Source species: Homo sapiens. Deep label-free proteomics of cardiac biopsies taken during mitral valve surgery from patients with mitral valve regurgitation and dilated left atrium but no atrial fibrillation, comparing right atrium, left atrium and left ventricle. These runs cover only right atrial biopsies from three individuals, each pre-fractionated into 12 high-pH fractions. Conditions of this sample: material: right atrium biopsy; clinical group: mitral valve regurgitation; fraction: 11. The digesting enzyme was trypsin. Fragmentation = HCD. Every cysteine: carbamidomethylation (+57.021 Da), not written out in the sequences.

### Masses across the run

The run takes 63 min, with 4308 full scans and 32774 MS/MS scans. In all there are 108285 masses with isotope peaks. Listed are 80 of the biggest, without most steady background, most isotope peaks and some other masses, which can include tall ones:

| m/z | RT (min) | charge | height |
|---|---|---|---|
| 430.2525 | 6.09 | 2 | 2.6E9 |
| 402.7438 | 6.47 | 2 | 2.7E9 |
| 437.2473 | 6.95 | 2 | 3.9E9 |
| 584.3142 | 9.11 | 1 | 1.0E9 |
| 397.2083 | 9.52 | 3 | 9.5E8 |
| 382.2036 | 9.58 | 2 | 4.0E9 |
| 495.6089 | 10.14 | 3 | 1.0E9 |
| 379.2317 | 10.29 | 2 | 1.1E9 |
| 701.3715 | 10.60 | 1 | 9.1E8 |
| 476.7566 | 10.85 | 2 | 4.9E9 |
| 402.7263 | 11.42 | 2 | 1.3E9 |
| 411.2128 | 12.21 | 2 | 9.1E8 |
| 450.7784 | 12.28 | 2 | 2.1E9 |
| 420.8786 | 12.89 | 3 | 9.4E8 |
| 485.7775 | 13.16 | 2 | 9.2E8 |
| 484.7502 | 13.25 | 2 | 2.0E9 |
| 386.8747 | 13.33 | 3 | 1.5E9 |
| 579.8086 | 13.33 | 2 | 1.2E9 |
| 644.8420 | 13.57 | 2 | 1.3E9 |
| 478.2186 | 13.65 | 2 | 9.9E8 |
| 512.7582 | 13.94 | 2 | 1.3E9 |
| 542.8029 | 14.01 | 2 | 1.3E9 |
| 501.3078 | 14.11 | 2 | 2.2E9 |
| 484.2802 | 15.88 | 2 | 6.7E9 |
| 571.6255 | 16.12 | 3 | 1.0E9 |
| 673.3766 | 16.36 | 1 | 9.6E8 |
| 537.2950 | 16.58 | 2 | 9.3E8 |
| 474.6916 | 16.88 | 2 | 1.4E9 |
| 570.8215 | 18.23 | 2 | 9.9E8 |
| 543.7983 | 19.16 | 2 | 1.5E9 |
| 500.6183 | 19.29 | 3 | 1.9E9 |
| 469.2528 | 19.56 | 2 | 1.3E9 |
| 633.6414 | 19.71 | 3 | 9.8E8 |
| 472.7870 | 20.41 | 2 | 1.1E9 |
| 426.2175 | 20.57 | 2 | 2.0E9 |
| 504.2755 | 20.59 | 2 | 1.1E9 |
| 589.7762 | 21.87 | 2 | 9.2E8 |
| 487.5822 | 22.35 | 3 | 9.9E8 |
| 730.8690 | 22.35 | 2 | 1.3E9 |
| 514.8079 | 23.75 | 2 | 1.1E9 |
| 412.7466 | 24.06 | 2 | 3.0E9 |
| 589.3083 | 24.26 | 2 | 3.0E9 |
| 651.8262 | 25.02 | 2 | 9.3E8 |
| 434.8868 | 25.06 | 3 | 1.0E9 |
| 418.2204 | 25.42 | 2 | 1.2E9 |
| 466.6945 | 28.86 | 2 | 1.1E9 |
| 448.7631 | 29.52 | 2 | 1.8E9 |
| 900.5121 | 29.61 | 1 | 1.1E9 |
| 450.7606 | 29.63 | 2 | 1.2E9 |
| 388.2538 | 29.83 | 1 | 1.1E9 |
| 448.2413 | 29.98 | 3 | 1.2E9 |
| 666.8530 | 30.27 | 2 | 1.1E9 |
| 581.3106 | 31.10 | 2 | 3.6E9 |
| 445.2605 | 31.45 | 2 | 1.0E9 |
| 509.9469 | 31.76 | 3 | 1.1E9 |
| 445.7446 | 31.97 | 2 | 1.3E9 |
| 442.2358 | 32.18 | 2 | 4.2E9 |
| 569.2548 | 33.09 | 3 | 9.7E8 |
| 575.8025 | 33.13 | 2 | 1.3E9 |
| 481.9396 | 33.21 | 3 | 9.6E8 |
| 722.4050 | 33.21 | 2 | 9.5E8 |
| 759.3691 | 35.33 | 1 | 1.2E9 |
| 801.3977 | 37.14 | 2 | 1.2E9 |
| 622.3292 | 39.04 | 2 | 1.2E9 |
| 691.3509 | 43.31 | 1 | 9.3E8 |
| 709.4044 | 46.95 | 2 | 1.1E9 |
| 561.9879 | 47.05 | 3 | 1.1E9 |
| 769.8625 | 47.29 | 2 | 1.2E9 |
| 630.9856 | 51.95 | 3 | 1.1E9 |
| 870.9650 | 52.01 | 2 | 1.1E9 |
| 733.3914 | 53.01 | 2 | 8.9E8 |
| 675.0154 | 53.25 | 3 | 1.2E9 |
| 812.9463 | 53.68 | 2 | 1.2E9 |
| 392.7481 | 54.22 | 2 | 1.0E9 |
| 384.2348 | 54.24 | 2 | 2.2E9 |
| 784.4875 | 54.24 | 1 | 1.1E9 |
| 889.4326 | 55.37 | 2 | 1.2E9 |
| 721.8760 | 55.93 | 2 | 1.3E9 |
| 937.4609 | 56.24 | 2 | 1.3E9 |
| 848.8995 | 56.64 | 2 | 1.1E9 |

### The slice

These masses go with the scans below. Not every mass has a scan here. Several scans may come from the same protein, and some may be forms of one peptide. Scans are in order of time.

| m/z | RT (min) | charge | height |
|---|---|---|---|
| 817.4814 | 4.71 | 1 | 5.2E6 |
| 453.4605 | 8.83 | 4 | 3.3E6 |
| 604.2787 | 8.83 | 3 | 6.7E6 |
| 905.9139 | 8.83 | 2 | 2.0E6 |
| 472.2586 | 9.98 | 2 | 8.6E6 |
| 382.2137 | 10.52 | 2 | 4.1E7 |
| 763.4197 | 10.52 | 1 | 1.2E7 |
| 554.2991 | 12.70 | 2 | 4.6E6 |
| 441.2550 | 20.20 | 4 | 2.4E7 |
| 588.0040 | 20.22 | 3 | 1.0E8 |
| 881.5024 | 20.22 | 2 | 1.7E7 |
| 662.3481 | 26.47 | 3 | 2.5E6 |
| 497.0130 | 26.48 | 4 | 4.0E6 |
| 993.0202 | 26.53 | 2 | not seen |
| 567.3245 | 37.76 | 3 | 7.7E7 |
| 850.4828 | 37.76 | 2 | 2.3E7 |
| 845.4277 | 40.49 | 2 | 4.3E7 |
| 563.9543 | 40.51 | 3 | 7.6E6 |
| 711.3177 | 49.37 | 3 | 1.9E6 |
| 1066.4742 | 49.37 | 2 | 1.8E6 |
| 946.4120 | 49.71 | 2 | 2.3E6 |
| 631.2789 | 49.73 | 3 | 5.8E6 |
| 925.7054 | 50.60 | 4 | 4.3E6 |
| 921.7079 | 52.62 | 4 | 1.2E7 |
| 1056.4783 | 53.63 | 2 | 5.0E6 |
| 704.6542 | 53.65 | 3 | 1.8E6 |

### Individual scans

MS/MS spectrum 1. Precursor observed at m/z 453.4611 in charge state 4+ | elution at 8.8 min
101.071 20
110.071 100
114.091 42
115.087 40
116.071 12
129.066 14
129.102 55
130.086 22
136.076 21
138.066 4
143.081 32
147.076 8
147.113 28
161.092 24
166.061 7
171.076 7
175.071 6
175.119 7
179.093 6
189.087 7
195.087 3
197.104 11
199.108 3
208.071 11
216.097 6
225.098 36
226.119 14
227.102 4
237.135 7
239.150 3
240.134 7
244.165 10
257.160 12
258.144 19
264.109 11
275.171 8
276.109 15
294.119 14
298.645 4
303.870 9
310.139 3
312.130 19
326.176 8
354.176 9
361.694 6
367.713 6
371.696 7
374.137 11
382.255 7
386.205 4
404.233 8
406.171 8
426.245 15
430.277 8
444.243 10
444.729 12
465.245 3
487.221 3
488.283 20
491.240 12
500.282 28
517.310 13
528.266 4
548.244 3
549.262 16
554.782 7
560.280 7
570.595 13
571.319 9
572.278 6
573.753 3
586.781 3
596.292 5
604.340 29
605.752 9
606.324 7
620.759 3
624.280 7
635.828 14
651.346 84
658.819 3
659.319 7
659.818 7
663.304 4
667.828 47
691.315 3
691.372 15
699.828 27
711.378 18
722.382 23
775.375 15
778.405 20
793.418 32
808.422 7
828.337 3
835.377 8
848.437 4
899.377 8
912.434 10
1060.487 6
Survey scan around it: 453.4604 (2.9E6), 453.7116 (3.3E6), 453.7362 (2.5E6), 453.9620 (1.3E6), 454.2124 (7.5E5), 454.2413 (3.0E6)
Candidate: TSSHPEM(ox)LHGM(ox)APQQK
Probability correct: 99%
Fragment ions:
101.071	imm. Q
110.071	imm. H
129.102	y1-H2O
130.086	y1-NH3
147.113	y1
161.092	a2
171.076	b2-H2O
189.087	b2
257.160	y2-H2O
258.144	y2-NH3
275.171	y2
294.119	internal-SSH-H2O
312.130	internal-SSH
354.176	internal-PQQ
374.137	internal-PEM(ox)
386.205	y3-NH3
487.221	internal-PEM(ox)L
500.282	y4
554.782	y10-CH4SO++
570.595	y15+++
571.319	y5
586.781	y10++
620.759	b11++
624.280	internal-PEM(ox)LH
667.828	y12-CH4SO++
691.315	y12-NH3++
699.828	y12++
711.378	y7-CH4SO
775.375	y7
848.437	y8-CH4SO
912.434	y8
Likely co-fragmented peptide: GASSSSALAR [z=2] - b2 129.066, y1 175.119, b3 216.097, y4 430.277, y5 517.310, y6 604.340, y7 691.372, y8 778.405

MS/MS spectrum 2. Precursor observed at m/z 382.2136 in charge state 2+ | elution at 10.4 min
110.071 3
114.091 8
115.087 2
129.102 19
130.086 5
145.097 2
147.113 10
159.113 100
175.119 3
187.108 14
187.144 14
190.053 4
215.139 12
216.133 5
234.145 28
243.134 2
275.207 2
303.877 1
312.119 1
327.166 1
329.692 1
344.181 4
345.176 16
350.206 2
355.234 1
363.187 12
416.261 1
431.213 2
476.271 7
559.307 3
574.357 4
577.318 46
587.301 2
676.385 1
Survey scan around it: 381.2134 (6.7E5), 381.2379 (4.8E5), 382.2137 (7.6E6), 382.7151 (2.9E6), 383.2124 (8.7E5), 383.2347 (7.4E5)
Candidate: SVTLESK
Probability correct: 99%
Fragment ions:
129.102	y1-H2O
130.086	y1-NH3
147.113	y1
159.113	a2
187.108	b2
187.144	internal-TL-CO
215.139	internal-TL
216.133	y2-H2O
234.145	y2
243.134	internal-LE
329.692	y6-H2O++
344.181	internal-TLE
345.176	y3-H2O
363.187	y3
431.213	internal-TLES
476.271	y4
559.307	y5-H2O
577.318	y5
676.385	y6

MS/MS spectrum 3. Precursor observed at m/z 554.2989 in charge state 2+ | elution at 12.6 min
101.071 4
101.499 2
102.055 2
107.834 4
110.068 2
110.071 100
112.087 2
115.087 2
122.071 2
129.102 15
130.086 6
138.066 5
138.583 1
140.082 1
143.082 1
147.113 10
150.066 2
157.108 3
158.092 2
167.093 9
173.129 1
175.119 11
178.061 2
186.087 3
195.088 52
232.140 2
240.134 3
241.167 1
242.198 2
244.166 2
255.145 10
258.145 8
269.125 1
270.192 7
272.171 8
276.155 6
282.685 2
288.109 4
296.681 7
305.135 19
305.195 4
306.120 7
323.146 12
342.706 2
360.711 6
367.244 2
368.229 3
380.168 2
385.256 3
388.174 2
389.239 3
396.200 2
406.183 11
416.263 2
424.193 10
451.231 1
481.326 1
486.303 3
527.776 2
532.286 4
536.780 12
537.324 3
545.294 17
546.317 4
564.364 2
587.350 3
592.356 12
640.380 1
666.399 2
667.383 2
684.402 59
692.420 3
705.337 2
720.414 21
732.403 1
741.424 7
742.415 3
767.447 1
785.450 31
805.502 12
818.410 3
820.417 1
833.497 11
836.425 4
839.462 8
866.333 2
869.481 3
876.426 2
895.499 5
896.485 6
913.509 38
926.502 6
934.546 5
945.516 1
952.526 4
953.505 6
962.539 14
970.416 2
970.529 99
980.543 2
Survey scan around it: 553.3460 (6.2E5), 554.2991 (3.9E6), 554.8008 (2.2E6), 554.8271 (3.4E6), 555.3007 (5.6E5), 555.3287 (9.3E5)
Candidate: HGQTPTTLPR
Probability correct: 99%
Fragment ions:
101.071	imm. Q
110.071	imm. H
112.087	imm. R-NH3
157.108	y1-H2O
158.092	y1-NH3
167.093	a2
175.119	y1
186.087	internal-GQ
195.088	b2
255.145	y2-NH3
272.171	y2
305.135	b3-H2O
306.120	b3-NH3
323.146	b3
342.706	y6++
368.229	y3-NH3
385.256	y3
396.200	a4
406.183	b4-H2O
424.193	b4
486.303	y4
545.294	p-H2O++
587.350	y5
666.399	y6-H2O
667.383	y6-NH3
684.402	y6
705.337	b7-H2O
767.447	y7-H2O
785.450	y7
818.410	b8-H2O
836.425	b8
895.499	y8-H2O
896.485	y8-NH3
913.509	y8
952.526	y9-H2O
953.505	y9-NH3
970.529	y9
Likely co-fragmented peptide: RLPPQQIEK [z=2] - y1 147.113, b2 270.192, y2 276.155, b3 367.244, y3 389.239, b5 592.356, b6 720.414, b7 833.497, y7 839.462, b8 962.539

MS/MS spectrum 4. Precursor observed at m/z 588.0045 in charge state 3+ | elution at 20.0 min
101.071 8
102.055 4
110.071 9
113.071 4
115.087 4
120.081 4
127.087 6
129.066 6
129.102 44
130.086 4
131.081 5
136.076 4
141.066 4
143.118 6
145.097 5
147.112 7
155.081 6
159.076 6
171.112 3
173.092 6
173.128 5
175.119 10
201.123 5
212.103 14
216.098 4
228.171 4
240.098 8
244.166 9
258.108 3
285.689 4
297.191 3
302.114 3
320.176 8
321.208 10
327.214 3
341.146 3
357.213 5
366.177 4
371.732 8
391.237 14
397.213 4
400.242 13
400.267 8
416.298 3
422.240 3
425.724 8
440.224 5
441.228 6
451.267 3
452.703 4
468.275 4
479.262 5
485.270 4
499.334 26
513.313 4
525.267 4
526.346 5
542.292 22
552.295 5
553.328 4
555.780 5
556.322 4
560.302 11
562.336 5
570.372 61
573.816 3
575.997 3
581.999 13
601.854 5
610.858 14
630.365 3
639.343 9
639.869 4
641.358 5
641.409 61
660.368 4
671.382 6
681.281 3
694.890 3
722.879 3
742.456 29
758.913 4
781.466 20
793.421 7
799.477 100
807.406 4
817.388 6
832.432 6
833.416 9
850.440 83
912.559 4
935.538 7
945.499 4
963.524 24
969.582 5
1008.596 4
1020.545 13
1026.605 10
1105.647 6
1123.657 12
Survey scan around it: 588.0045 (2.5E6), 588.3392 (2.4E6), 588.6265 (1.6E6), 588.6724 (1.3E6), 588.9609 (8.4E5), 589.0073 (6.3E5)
Candidate: KVEQGPPGGIGTAAVRPK
Probability correct: 99%
Fragment ions:
101.071	imm. Q
102.055	imm. E
127.087	internal-GP-CO
129.102	y1-H2O
130.086	y1-NH3
131.081	internal-GT-CO
141.066	internal-GT-H2O
143.118	internal-GI-CO
145.097	internal-TA-CO
147.112	y1
155.081	internal-GP
159.076	internal-GT
171.112	internal-GI
173.092	internal-TA
212.103	internal-PGG
228.171	b2
240.098	internal-EQ-H2O
244.166	y2
258.108	internal-EQ
285.689	y5++
320.176	b6++
321.208	y6++
327.214	internal-AVR
357.213	b3
371.732	y7++
391.237	y8-H2O++
397.213	b8++
400.242	y8++
400.267	y3
422.240	internal-PPGGI
425.724	b9++
479.262	internal-PPGGIG
485.270	b4
499.334	y4
525.267	b5-NH3
542.292	b5
552.295	b12-H2O++
553.328	y12-H2O++
562.336	y12++
570.372	y5
581.999	p-H2O+++
601.854	y13-H2O++
610.858	y13++
630.365	y14-H2O++
639.343	b6
641.409	y6
694.890	y15-NH3++
742.456	y7
758.913	y16-H2O++
781.466	y8-H2O
793.421	b8
799.477	y8
832.432	b9-H2O
833.416	b9-NH3
850.440	b9
912.559	y9
963.524	b10
969.582	y10
1008.596	y11-H2O
1020.545	b11
1026.605	y11
1105.647	y12-H2O
1123.657	y12

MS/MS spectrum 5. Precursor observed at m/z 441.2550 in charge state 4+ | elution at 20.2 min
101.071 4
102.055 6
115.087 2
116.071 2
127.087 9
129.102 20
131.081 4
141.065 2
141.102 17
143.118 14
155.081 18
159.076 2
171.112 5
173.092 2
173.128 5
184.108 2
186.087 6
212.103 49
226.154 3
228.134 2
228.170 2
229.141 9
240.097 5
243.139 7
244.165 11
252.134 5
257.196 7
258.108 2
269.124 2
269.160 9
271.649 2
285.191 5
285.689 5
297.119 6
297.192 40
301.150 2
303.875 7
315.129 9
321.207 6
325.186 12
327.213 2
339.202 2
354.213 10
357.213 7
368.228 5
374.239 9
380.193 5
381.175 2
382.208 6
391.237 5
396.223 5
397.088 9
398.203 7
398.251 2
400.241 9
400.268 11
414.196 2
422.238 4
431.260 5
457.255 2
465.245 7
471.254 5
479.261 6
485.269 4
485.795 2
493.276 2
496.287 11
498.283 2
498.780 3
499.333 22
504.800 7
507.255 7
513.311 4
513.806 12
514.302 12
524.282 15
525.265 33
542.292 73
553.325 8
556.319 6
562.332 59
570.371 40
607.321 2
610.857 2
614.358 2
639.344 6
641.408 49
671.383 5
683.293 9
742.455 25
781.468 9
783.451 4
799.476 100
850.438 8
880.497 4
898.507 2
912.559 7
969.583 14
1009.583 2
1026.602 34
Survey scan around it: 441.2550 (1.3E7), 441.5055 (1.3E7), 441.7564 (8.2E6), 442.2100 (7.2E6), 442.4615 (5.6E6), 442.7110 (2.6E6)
Same neutral mass as scan 4, at another charge and at about the same time. Recurring here: that scan's y7, y8, y8++, y9, y10, y11, y12++ and y13++.
Candidate: KVEQGPPGGIGTAAVRPK
Probability correct: 99%
Fragment ions:
101.071	imm. Q
102.055	imm. E
127.087	internal-GP-CO
129.102	y1-H2O
131.081	internal-GT-CO
141.065	internal-GT-H2O
143.118	internal-GI-CO
155.081	internal-GP
159.076	internal-GT
171.112	internal-GI
173.092	internal-TA
186.087	internal-QG
212.103	internal-PGG
226.154	y2-H2O
228.134	internal-GGI
228.170	b2
240.097	internal-EQ-H2O
243.139	b4++
244.165	y2
252.134	internal-GPP
258.108	internal-EQ
271.649	b5++
285.689	y5++
297.119	internal-EQG-H2O
301.150	internal-GTAA
315.129	internal-EQG
321.207	y6++
325.186	internal-PGGI
327.213	internal-AVR
339.202	b3-H2O
357.213	b3
380.193	internal-QGPP
382.208	internal-PGGIG
391.237	y8-H2O++
398.251	internal-AAVR
400.241	y8++
400.268	y3
414.196	internal-VEQG
422.238	internal-PPGGI
479.261	internal-PPGGIG
485.269	b4
499.333	y4
504.800	y11-H2O++
513.806	y11++
524.282	b5-H2O
525.265	b5-NH3
542.292	b5
553.325	y12-H2O++
562.332	y12++
570.371	y5
610.857	y13++
639.344	b6
641.408	y6
742.455	y7
781.468	y8-H2O
799.476	y8
850.438	b9
912.559	y9
969.583	y10
1009.583	y11-NH3
1026.602	y11

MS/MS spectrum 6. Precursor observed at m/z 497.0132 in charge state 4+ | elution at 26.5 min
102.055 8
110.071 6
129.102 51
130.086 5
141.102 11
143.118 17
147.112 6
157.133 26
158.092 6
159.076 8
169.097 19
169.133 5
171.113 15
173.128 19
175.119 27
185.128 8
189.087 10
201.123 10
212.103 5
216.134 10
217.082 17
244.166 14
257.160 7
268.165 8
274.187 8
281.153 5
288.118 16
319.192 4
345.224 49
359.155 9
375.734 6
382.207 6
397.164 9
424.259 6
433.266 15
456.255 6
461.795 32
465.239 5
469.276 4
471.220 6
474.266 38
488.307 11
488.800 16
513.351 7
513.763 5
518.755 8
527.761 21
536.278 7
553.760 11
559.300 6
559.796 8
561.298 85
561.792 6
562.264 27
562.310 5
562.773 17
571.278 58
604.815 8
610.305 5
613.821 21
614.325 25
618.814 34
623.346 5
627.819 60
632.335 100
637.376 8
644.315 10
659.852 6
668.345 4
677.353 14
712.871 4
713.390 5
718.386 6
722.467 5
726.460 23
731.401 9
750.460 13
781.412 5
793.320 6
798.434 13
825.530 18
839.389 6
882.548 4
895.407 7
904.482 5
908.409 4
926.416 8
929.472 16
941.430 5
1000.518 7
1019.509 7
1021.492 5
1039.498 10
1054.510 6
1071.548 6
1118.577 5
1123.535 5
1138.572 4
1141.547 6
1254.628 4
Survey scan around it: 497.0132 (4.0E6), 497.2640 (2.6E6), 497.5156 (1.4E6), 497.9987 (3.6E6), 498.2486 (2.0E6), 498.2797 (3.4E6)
Candidate: SKSKDHEELSLVASEAVR
Probability correct: 98%
Fragment ions:
102.055	imm. E
110.071	imm. H
143.118	internal-VA-CO
158.092	y1-NH3
159.076	internal-AS
171.113	internal-VA
173.128	internal-LS-CO
175.119	y1
189.087	internal-SE-CO
201.123	internal-LS
216.134	b2
217.082	internal-SE
257.160	y2-NH3
274.187	y2
281.153	y5++
288.118	internal-ASE
345.224	y3
359.155	internal-ASEA
456.255	y4-H2O
471.220	b8++
474.266	y4
518.755	b9-H2O++
527.761	b9++
561.298	y5
571.278	b10++
614.325	y6-H2O
618.814	b11-H2O++
627.819	b11++
632.335	y6
668.345	b12-H2O++
677.353	b12++
712.871	b13++
713.390	y7-H2O
731.401	y7
941.430	b8
1054.510	b9
1123.535	b10-H2O
1141.547	b10
1254.628	b11

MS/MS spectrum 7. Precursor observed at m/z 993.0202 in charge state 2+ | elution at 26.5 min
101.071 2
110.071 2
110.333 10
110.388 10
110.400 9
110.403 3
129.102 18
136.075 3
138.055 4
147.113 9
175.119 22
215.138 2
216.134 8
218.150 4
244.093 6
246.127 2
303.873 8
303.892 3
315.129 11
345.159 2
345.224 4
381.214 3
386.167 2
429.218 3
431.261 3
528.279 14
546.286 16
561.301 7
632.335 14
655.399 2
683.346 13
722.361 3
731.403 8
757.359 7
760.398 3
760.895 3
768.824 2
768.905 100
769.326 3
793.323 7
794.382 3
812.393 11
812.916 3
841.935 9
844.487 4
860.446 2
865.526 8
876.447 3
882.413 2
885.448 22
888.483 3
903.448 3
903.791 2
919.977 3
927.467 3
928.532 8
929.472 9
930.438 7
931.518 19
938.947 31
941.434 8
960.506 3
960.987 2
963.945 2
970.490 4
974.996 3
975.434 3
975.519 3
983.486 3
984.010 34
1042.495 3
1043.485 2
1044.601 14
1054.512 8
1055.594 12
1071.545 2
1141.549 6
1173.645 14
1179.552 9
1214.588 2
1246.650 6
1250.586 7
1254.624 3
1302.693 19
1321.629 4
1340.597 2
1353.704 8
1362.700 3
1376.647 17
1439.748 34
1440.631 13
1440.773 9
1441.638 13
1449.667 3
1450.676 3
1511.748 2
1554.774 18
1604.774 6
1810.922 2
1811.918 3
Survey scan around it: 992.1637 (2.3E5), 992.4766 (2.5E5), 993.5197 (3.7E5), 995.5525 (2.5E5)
The same neutral mass as scan 6, in a different charge state and at about the same time. The peaks in common include that scan's b9, b10, b11, y1, y3, y5, y6 and y7.
Candidate: SKSKDHEELSLVASEAVR
Probability correct: 99%
Fragment ions:
110.071	imm. H
175.119	y1
216.134	b2
345.224	y3
431.261	b4
528.279	b5-H2O
546.286	b5
561.301	y5
632.335	y6
683.346	b6
731.403	y7
794.382	b7-H2O
812.393	b7
841.935	y15++
844.487	y8
876.447	y16-H2O++
885.448	y16++
931.518	y9
941.434	b8
984.010	p-H2O++
1044.601	y10
1054.512	b9
1141.549	b10
1173.645	y11
1254.624	b11
1302.693	y12
1353.704	b12
1439.748	y13
1511.748	b14
1554.774	y14
1810.922	b17
1811.918	b17 isotope

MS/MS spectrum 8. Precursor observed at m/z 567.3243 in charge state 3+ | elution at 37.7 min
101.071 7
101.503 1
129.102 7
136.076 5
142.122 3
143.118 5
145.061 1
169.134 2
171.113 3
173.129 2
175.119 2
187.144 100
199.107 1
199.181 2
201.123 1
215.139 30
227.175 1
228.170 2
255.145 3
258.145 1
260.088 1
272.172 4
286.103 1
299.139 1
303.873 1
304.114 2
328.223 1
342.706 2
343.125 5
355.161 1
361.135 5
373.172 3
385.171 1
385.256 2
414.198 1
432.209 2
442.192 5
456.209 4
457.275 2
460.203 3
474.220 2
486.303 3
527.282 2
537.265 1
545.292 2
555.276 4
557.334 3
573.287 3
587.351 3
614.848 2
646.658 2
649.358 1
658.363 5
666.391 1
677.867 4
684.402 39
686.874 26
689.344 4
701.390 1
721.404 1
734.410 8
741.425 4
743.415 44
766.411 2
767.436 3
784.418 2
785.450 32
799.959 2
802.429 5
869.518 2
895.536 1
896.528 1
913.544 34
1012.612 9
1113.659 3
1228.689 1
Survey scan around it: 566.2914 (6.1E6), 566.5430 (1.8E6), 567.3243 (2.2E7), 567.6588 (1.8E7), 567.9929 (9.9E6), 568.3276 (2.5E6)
Candidate: TLLGSDTVKTPTTLPR
Probability correct: 99%
Fragment ions:
143.118	internal-LG-CO
145.061	internal-GS
171.113	internal-LG
173.129	internal-TV-CO
175.119	y1
187.144	a2
199.107	internal-TP
199.181	internal-LL-CO
201.123	internal-TV
215.139	b2
227.175	internal-LL
228.170	internal-VK
255.145	y2-NH3
258.145	internal-LGS
260.088	internal-GSD
272.172	y2
286.103	internal-SDT-H2O
304.114	internal-SDT
328.223	b3
342.706	y6++
361.135	internal-GSDT
373.172	internal-LGSD
385.256	y3
457.275	y8++
486.303	y4
557.334	y10++
587.351	y5
614.848	y11++
649.358	b13-H2O++
658.363	b13++
666.391	y6-H2O
677.867	y13-H2O++
684.402	y6
686.874	y13++
734.410	y14-H2O++
743.415	y14++
767.436	y7-H2O
785.450	y7
799.959	y15++
895.536	y8-H2O
913.544	y8
1012.612	y9
1113.659	y10
1228.689	y11

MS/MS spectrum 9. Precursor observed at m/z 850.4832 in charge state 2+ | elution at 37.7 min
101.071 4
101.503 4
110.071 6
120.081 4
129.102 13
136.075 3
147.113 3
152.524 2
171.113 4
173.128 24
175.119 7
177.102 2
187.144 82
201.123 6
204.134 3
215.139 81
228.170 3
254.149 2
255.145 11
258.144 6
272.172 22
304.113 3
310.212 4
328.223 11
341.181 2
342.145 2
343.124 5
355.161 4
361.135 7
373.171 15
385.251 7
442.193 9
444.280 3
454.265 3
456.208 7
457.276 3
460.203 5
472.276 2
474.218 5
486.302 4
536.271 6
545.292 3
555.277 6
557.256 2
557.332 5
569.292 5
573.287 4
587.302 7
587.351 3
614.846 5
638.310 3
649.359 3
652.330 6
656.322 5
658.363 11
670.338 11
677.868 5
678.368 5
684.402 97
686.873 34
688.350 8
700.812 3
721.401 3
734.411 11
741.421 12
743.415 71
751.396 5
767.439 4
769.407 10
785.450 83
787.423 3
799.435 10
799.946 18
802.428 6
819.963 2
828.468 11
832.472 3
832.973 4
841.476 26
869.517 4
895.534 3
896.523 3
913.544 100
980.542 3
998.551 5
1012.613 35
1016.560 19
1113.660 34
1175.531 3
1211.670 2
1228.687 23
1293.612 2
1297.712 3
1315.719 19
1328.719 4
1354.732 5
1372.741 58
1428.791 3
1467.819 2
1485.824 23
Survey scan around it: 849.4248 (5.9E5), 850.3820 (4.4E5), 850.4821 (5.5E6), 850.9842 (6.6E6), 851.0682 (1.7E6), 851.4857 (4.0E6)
The same neutral mass as scan 8, at another charge and at about the same time. Recurring here: that scan's y8++, y9, y10, y10++, y11, y11++, y13++ and y14++.
Candidate: TLLGSDTVKTPTTLPR
Probability correct: 99%
Fragment ions:
171.113	internal-LG
173.128	internal-TV-CO
175.119	y1
187.144	a2
201.123	internal-TV
215.139	b2
228.170	internal-VK
255.145	y2-NH3
258.144	internal-LGS
272.172	y2
304.113	internal-SDT
310.212	b3-H2O
328.223	b3
361.135	internal-GSDT
373.171	internal-LGSD
444.280	a5
454.265	b5-H2O
457.276	y8++
472.276	b5
486.302	y4
557.332	y10++
569.292	b6-H2O
587.302	b6
587.351	y5
614.846	y11++
649.359	b13-H2O++
658.363	b13++
670.338	b7-H2O
677.868	y13-H2O++
678.368	y13-H2O++ isotope
684.402	y6
686.873	y13++
688.350	b7
734.411	y14-H2O++
743.415	y14++
767.439	y7-H2O
769.407	b8-H2O
785.450	y7
787.423	b8
841.476	p-H2O++
895.534	y8-H2O
896.523	y8-NH3
913.544	y8
998.551	b10-H2O
1012.613	y9
1016.560	b10
1113.660	y10
1211.670	y11-NH3
1228.687	y11
1315.719	b13
1354.732	y13-H2O
1372.741	y13
1428.791	b14
1467.819	y14-H2O
1485.824	y14

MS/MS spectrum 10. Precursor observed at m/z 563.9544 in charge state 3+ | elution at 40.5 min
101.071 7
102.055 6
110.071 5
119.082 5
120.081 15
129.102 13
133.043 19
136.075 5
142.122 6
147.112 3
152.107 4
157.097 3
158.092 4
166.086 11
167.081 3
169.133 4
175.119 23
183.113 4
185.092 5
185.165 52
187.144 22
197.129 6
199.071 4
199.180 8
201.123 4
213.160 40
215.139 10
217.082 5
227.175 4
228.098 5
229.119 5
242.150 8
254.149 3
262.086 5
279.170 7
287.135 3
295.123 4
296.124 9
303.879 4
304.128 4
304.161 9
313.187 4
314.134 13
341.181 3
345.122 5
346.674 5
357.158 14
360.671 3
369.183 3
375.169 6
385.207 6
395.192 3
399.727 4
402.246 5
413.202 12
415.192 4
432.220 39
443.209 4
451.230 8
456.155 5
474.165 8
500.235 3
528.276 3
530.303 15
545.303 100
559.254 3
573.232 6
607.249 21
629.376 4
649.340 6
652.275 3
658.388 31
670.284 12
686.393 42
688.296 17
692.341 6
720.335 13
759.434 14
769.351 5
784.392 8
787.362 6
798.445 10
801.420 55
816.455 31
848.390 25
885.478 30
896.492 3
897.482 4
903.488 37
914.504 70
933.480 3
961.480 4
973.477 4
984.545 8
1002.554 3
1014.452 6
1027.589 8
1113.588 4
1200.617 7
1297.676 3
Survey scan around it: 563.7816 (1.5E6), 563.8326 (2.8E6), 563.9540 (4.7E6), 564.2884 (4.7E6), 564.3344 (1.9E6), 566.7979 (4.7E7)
Candidate: LTCPSEVSGTILQER
Probability correct: 99%
Fragment ions:
101.071	imm. Q
102.055	imm. E
133.043	imm. C(cam)
157.097	internal-PS-CO
158.092	y1-NH3
167.081	internal-PS-H2O
175.119	y1
185.092	internal-PS
187.144	a2
197.129	b2-H2O
199.071	internal-SE-H2O
199.180	internal-IL-CO
201.123	internal-EV-CO
215.139	b2
217.082	internal-SE
227.175	internal-IL
229.119	internal-EV
242.150	internal-LQ
262.086	internal-TC
287.135	y2-NH3
296.124	internal-PSE-H2O
304.161	y2
314.134	internal-PSE
345.122	internal-CPS
357.158	b3-H2O
375.169	b3
399.727	y7-H2O++
413.202	internal-PSEV
415.192	y3-NH3
432.220	y3
474.165	internal-CPSE
500.235	internal-PSEVS
528.276	y4-NH3
545.303	y4
559.254	b5
649.340	y12-H2O++
658.388	y5
670.284	b6-H2O
688.296	b6
759.434	y6
769.351	b7-H2O
787.362	b7
798.445	y7-H2O
816.455	y7
885.478	y8-H2O
903.488	y8
984.545	y9-H2O
1002.554	y9
1014.452	b10-H2O
1113.588	y10-H2O
1200.617	y11-H2O
1297.676	y12-H2O

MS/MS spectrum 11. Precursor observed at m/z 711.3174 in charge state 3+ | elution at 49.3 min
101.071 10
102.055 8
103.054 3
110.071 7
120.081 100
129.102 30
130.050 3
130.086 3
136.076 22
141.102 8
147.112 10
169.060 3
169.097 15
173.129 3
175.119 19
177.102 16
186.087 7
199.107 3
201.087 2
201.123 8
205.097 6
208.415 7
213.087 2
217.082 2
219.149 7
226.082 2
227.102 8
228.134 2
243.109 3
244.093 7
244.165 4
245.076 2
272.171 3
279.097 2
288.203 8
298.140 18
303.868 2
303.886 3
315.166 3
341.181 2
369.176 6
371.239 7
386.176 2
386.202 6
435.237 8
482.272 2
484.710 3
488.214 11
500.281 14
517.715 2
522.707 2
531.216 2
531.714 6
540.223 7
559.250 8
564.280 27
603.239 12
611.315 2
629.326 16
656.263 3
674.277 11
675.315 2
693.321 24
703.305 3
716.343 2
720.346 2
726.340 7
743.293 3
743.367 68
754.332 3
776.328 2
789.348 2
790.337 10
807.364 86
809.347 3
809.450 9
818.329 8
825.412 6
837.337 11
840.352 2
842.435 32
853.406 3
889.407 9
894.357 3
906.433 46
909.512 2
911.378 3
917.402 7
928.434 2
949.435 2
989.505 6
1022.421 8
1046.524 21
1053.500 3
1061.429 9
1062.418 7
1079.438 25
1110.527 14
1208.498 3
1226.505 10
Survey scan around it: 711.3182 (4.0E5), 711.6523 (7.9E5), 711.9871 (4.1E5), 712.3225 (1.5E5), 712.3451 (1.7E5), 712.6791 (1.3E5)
Candidate: APEAW(kyn)DYGQGFVNEEM(ox)IR
Probability correct: 90%
Fragment ions:
101.071	imm. Q
102.055	imm. E
120.081	imm. F
136.076	imm. Y
141.102	a2
169.097	b2
175.119	y1
177.102	internal-GF-CO
186.087	internal-GQ
199.107	internal-PE-CO
201.087	internal-EA
205.097	internal-GF
226.082	internal-NE-H2O
227.102	internal-PE
243.109	internal-GQG
244.093	internal-NE
279.097	internal-DY
288.203	y2
298.140	b3
341.181	a4
369.176	b4
371.239	y3-CH4SO
435.237	y3
488.214	internal-PEAW(kyn)
500.281	y4-CH4SO
559.250	b5
564.280	y4
603.239	internal-PEAW(kyn)D
629.326	y5-CH4SO
656.263	b6-H2O
674.277	b6
675.315	y5-H2O
693.321	y5
743.367	y6-CH4SO
789.348	y6-H2O
790.337	y6-NH3
807.364	y6
809.347	a7
837.337	b7
842.435	y7-CH4SO
889.407	y7-NH3
894.357	b8
906.433	y7
989.505	y8-CH4SO
1022.421	b9
1046.524	y9-CH4SO
1053.500	y8
1061.429	b10-H2O
1062.418	b10-NH3
1079.438	b10
1110.527	y9
1208.498	b11-H2O
1226.505	b11

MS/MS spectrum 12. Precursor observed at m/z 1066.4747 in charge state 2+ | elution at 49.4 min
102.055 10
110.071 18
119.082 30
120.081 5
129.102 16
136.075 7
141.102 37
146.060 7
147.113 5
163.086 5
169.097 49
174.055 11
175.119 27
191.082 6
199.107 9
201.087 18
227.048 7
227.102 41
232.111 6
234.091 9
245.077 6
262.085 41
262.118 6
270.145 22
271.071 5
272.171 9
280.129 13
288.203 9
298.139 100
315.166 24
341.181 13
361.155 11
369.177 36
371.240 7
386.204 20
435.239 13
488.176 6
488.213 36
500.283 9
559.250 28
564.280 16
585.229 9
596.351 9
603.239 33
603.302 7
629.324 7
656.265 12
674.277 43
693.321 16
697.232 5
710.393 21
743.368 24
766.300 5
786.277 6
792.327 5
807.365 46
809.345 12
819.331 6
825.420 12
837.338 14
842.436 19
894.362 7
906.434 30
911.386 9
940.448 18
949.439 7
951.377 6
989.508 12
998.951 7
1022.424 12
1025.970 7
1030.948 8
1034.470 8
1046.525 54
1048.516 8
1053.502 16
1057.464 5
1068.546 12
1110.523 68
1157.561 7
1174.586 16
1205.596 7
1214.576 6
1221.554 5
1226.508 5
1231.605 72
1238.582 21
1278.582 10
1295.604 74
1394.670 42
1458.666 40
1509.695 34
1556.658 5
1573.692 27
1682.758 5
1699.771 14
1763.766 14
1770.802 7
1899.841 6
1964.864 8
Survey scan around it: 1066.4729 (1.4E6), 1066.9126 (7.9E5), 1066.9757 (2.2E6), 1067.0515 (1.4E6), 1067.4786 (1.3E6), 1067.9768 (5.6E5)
The same neutral mass as scan 11, at another charge and at about the same time. The peaks in common include that scan's y2, y3, y4, y5, y6, y7, y8 and y9.
Candidate: APEAW(kyn)DYGQGFVNEEM(ox)IR
Probability correct: 90%
Fragment ions:
102.055	imm. E
120.081	imm. F
136.075	imm. Y
141.102	a2
169.097	b2
175.119	y1
199.107	internal-PE-CO
201.087	internal-EA
227.102	internal-PE
262.118	internal-AW(kyn)
270.145	a3
280.129	b3-H2O
288.203	y2
298.139	b3
341.181	a4
369.177	b4
371.240	y3-CH4SO
435.239	y3
488.213	internal-PEAW(kyn)
500.283	y4-CH4SO
559.250	b5
564.280	y4
603.239	internal-PEAW(kyn)D
629.324	y5-CH4SO
656.265	b6-H2O
674.277	b6
693.321	y5
743.368	y6-CH4SO
766.300	internal-PEAW(kyn)DY
807.365	y6
809.345	a7
819.331	b7-H2O
837.338	b7
842.436	y7-CH4SO
894.362	b8
906.434	y7
989.508	y8-CH4SO
998.951	y17-CH4SO++
1022.424	b9
1030.948	y17++
1034.470	p-CH4SO++
1046.525	y9-CH4SO
1053.502	y8
1057.464	p-H2O++
1110.523	y9
1174.586	y10-CH4SO
1221.554	y10-NH3
1226.508	b11
1231.605	y11-CH4SO
1238.582	y10
1278.582	y11-NH3
1295.604	y11
1394.670	y12-CH4SO
1458.666	y12
1509.695	y13-CH4SO
1556.658	y13-NH3
1573.692	y13
1699.771	y14-CH4SO
1763.766	y14
1770.802	y15-CH4SO
1899.841	y16-CH4SO

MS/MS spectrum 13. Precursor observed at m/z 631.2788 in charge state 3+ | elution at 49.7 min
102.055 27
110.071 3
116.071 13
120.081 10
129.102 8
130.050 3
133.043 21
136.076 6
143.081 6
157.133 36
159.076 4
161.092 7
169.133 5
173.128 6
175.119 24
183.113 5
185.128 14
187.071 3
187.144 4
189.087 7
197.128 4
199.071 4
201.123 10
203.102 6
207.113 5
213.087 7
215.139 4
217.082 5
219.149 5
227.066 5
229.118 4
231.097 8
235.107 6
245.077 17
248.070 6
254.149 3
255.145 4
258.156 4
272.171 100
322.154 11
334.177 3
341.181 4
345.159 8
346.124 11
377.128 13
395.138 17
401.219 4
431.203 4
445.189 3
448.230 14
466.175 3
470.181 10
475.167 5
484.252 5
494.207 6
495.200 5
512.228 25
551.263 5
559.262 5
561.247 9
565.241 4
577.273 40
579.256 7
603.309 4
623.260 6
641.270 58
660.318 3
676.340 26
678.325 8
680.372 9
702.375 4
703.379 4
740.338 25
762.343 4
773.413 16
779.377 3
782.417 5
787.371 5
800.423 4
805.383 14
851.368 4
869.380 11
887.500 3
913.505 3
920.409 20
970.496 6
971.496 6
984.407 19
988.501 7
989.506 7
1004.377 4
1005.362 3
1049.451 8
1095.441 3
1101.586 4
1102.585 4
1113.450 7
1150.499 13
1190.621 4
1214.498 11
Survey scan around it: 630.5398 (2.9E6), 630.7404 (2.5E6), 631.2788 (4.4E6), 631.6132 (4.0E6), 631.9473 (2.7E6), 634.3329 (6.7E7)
Candidate: ALCSFVTEDEVEW(kyn)M(ox)R
Probability correct: 90%
Fragment ions:
102.055	imm. E
120.081	imm. F
133.043	imm. C(cam)
157.133	a2
175.119	y1
185.128	b2
258.156	y2-CH4SO
322.154	y2
334.177	internal-SFV
345.159	b3
346.124	internal-TED
377.128	internal-CSF-H2O
395.138	internal-CSF
445.189	internal-VTED
448.230	y3-CH4SO
475.167	internal-TEDE
494.207	internal-CSFV
495.200	y3-NH3
512.228	y3
551.263	a5
561.247	b5-H2O
577.273	y4-CH4SO
579.256	b5
623.260	y4-H2O
641.270	y4
660.318	b6-H2O
676.340	y5-CH4SO
678.325	b6
740.338	y5
779.377	b7
805.383	y6-CH4SO
851.368	y6-H2O
869.380	y6
920.409	y7-CH4SO
984.407	y7
1049.451	y8-CH4SO
1095.441	y8-H2O
1113.450	y8
1150.499	y9-CH4SO
1214.498	y9

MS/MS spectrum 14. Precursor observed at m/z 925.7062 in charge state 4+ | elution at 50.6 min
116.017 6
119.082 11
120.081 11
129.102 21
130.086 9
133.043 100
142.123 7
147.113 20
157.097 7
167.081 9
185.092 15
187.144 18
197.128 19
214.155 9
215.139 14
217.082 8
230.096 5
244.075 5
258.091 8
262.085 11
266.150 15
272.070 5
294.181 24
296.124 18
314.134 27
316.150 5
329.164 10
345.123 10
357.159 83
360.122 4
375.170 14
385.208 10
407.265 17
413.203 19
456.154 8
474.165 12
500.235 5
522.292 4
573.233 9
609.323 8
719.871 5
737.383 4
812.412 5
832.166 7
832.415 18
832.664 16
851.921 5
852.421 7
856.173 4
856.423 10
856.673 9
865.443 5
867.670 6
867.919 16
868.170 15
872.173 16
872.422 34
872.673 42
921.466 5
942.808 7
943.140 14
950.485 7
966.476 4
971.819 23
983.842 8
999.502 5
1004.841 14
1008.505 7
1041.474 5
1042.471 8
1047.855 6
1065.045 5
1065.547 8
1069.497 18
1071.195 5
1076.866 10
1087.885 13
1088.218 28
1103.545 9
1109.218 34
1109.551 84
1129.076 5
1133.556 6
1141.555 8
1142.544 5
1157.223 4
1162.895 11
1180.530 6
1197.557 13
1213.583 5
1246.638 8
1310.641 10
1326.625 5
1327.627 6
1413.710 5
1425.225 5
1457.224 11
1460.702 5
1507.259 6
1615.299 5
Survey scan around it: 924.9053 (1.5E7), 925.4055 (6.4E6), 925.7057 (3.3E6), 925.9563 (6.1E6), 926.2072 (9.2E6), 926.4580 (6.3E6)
Candidate: LTCPSEVSGTILQEREFEANKLQGM(ox)QQSDLFK
Probability correct: 99%
Fragment ions:
120.081	imm. F
129.102	y1-H2O
130.086	y1-NH3
133.043	imm. C(cam)
147.113	y1
187.144	a2
197.128	b2-H2O
215.139	b2
294.181	y2
296.124	internal-PSE-H2O
314.134	internal-PSE
316.150	internal-SEV
345.123	internal-CPS
357.159	b3-H2O
375.170	b3
407.265	y3
413.203	internal-PSEV
474.165	internal-CPSE
500.235	internal-PSEVS
522.292	y4
609.323	y5
719.871	y12++
737.383	y6
812.412	y14++
832.166	y29++++
832.415	y29++++ isotope
832.664	y29++++ 2nd isotope
852.421	y21+++
865.443	y7
872.173	y30++++
872.422	y30++++ isotope
872.673	y30++++ 2nd isotope
942.808	y24+++
943.140	y24+++ isotope
971.819	y25+++
1004.841	y26+++
1047.855	y27+++
1069.497	y9
1076.866	y28+++
1109.218	y29+++
1109.551	y29+++ isotope
1133.556	y10-CH4SO
1180.530	y10-NH3
1197.557	y10
1246.638	y11-CH4SO
1310.641	y11
1413.710	y24++
1425.225	y25-CH4SO++
1457.224	y25++

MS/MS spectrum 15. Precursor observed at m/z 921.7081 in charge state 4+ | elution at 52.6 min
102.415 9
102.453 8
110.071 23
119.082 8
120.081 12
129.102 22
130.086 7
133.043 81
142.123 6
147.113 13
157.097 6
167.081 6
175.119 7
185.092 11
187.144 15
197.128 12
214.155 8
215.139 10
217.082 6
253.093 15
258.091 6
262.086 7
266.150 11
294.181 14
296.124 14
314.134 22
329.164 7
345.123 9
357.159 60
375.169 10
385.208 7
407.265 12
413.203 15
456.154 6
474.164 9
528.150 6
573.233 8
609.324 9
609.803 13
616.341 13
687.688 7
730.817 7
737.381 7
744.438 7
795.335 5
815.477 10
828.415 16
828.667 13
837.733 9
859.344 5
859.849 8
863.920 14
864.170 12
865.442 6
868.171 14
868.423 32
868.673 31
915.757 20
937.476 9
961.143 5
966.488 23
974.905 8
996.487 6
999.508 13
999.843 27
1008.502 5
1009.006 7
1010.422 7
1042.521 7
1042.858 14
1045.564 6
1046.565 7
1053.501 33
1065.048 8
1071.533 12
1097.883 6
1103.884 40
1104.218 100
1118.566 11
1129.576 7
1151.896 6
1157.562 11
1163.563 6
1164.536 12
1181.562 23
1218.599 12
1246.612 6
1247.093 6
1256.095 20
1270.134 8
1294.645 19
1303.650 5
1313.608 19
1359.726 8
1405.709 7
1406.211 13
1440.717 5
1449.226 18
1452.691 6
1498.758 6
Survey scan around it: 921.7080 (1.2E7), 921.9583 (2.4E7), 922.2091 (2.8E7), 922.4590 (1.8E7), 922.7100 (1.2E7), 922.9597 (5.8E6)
Against scan 14, the neutral mass is about 15.99 Da lighter. Recurring here: scan 14's b2, b3, y1, y2, y3, y5, y6 and y7. Moved by the same mass, divided by the ion's charge: that scan's y9 to 1053.501, y10 to 1181.562, y11 to 1294.645, y24++ to 1405.709, y24+++ to 937.476.
Candidate: LTCPSEVSGTILQEREFEANKLQGMQQSDLFK
Probability correct: 99%
Fragment ions:
120.081	imm. F
129.102	y1-H2O
130.086	y1-NH3
133.043	imm. C(cam)
147.113	y1
187.144	a2
197.128	b2-H2O
215.139	b2
294.181	y2
296.124	internal-PSE-H2O
314.134	internal-PSE
345.123	internal-CPS
357.159	b3-H2O
375.169	b3
407.265	y3
413.203	internal-PSEV
474.164	internal-CPSE
609.324	y5
737.381	y6
865.442	y7
868.171	y30++++
868.423	y30++++ isotope
868.673	y30++++ 2nd isotope
937.476	y24+++
966.488	y25+++
996.487	y8
999.508	y26+++
999.843	y26+++ isotope
1042.521	y27+++
1042.858	y27+++ isotope
1053.501	y9
1071.533	y28+++
1103.884	y29+++
1104.218	y29+++ isotope
1164.536	y10-NH3
1181.562	y10
1270.134	y21++
1294.645	y11
1405.709	y24++
1406.211	y24++ isotope
1440.717	y25-NH3++
1449.226	y25++
1498.758	y26++
Likely co-fragmented peptide: HDCDLLREQYEEETEAKAELQR [z=3] - y1 175.119, b2 253.093, b4 528.150, y5 616.341, y6 744.438, y7 815.477, y9 1045.564, y11 1303.650

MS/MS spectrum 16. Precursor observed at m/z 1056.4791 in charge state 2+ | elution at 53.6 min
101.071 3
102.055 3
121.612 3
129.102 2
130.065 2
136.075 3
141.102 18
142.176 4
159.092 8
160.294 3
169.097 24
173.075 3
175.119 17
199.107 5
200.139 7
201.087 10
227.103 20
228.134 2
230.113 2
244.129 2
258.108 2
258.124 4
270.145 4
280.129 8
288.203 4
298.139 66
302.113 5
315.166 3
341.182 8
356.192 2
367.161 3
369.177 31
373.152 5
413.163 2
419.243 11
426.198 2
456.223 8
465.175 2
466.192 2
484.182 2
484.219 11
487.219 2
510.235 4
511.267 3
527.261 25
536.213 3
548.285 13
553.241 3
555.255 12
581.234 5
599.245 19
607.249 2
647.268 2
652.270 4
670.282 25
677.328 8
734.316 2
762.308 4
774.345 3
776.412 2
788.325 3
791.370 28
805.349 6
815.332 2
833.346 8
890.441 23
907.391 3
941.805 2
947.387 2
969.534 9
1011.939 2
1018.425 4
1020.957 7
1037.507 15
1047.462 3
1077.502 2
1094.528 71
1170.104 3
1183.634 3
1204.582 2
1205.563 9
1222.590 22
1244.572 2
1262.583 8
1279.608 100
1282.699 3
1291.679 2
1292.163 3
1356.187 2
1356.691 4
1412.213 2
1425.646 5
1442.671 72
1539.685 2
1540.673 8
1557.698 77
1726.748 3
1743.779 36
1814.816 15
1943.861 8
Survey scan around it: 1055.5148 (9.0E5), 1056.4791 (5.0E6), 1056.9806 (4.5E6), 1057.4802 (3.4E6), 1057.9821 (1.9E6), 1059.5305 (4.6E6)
Against scan 11, the neutral mass is about 19.99 Da lighter. Shared peaks include that scan's b2, b3, b4, y1 and y2.
Candidate: APEAWDYGQGFVNEEMIR
Probability correct: 99%
Fragment ions:
101.071	imm. Q
102.055	imm. E
136.075	imm. Y
141.102	a2
159.092	imm. W
169.097	b2
175.119	y1
199.107	internal-PE-CO
201.087	internal-EA
227.103	internal-PE
258.124	internal-AW
270.145	a3
280.129	b3-H2O
288.203	y2
298.139	b3
302.113	internal-WD
341.182	a4
369.177	b4
373.152	internal-AWD
419.243	y3
465.175	internal-WDY
484.219	internal-PEAW
527.261	a5
536.213	internal-AWDY
548.285	y4
555.255	b5
599.245	internal-PEAWD
652.270	b6-H2O
670.282	b6
677.328	y5
762.308	internal-PEAWDY
774.345	y6-NH3
791.370	y6
805.349	a7
815.332	b7-H2O
833.346	b7
890.441	y7
1018.425	b9
1020.957	y17++
1037.507	y8
1047.462	p-H2O++
1077.502	y9-NH3
1094.528	y9
1204.582	y10-H2O
1205.563	y10-NH3
1222.590	y10
1262.583	y11-NH3
1279.608	y11
1425.646	y12-NH3
1442.671	y12
1539.685	y13-H2O
1540.673	y13-NH3
1557.698	y13
1726.748	y14-NH3
1743.779	y14
1814.816	y15
1943.861	y16

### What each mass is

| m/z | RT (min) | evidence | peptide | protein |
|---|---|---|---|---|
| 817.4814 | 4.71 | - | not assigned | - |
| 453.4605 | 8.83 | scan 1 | TSSHPEM(ox)LHGM(ox)APQQK | MLIP |
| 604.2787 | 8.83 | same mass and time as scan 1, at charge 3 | TSSHPEM(ox)LHGM(ox)APQQK | MLIP |
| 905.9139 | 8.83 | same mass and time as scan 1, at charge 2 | TSSHPEM(ox)LHGM(ox)APQQK | MLIP |
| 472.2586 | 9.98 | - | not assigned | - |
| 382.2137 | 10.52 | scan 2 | SVTLESK | MRPS9 |
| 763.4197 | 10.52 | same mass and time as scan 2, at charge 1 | SVTLESK | MRPS9 |
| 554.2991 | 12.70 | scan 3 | HGQTPTTLPR | a variant or close relative of MLIP |
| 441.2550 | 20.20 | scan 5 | KVEQGPPGGIGTAAVRPK | MLIP |
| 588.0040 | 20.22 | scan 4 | KVEQGPPGGIGTAAVRPK | MLIP |
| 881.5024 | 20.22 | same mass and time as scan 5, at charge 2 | KVEQGPPGGIGTAAVRPK | MLIP |
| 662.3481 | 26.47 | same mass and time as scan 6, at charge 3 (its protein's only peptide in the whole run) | SKSKDHEELSLVASEAVR | CPB2 (rests on one peptide) |
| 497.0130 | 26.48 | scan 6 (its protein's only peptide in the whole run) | SKSKDHEELSLVASEAVR | CPB2 (rests on one peptide) |
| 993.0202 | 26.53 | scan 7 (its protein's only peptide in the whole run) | SKSKDHEELSLVASEAVR | CPB2 (rests on one peptide) |
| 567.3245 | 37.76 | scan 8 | TLLGSDTVKTPTTLPR | MLIP |
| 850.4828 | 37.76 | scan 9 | TLLGSDTVKTPTTLPR | MLIP |
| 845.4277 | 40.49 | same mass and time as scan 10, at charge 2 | LTCPSEVSGTILQER | MLIP |
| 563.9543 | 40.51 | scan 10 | LTCPSEVSGTILQER | MLIP |
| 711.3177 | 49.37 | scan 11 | APEAW(kyn)DYGQGFVNEEM(ox)IR | CYB5R3 |
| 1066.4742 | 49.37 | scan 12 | APEAW(kyn)DYGQGFVNEEM(ox)IR | CYB5R3 |
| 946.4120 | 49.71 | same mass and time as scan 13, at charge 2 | ALCSFVTEDEVEW(kyn)M(ox)R | MRPS9 |
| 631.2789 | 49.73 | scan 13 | ALCSFVTEDEVEW(kyn)M(ox)R | MRPS9 |
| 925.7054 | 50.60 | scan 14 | LTCPSEVSGTILQEREFEANKLQGM(ox)QQSDLFK | MLIP |
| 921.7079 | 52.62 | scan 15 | LTCPSEVSGTILQEREFEANKLQGMQQSDLFK | MLIP |
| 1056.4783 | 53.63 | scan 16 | APEAWDYGQGFVNEEMIR | CYB5R3 |
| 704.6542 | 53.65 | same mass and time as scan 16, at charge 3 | APEAWDYGQGFVNEEMIR | CYB5R3 |

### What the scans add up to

- Scans 1, 3, 4, 5, 8, 9, 10, 14 and 15: 6 peptides of Muscular LMNA-interacting protein (MLIP, Q5VWP3) or of its close relatives.
- Scans 2 and 13: 2 peptides of Small ribosomal subunit protein uS9m (MRPS9, P82933). These scans cover residues 247-253 and 351-365 of its 396 residues.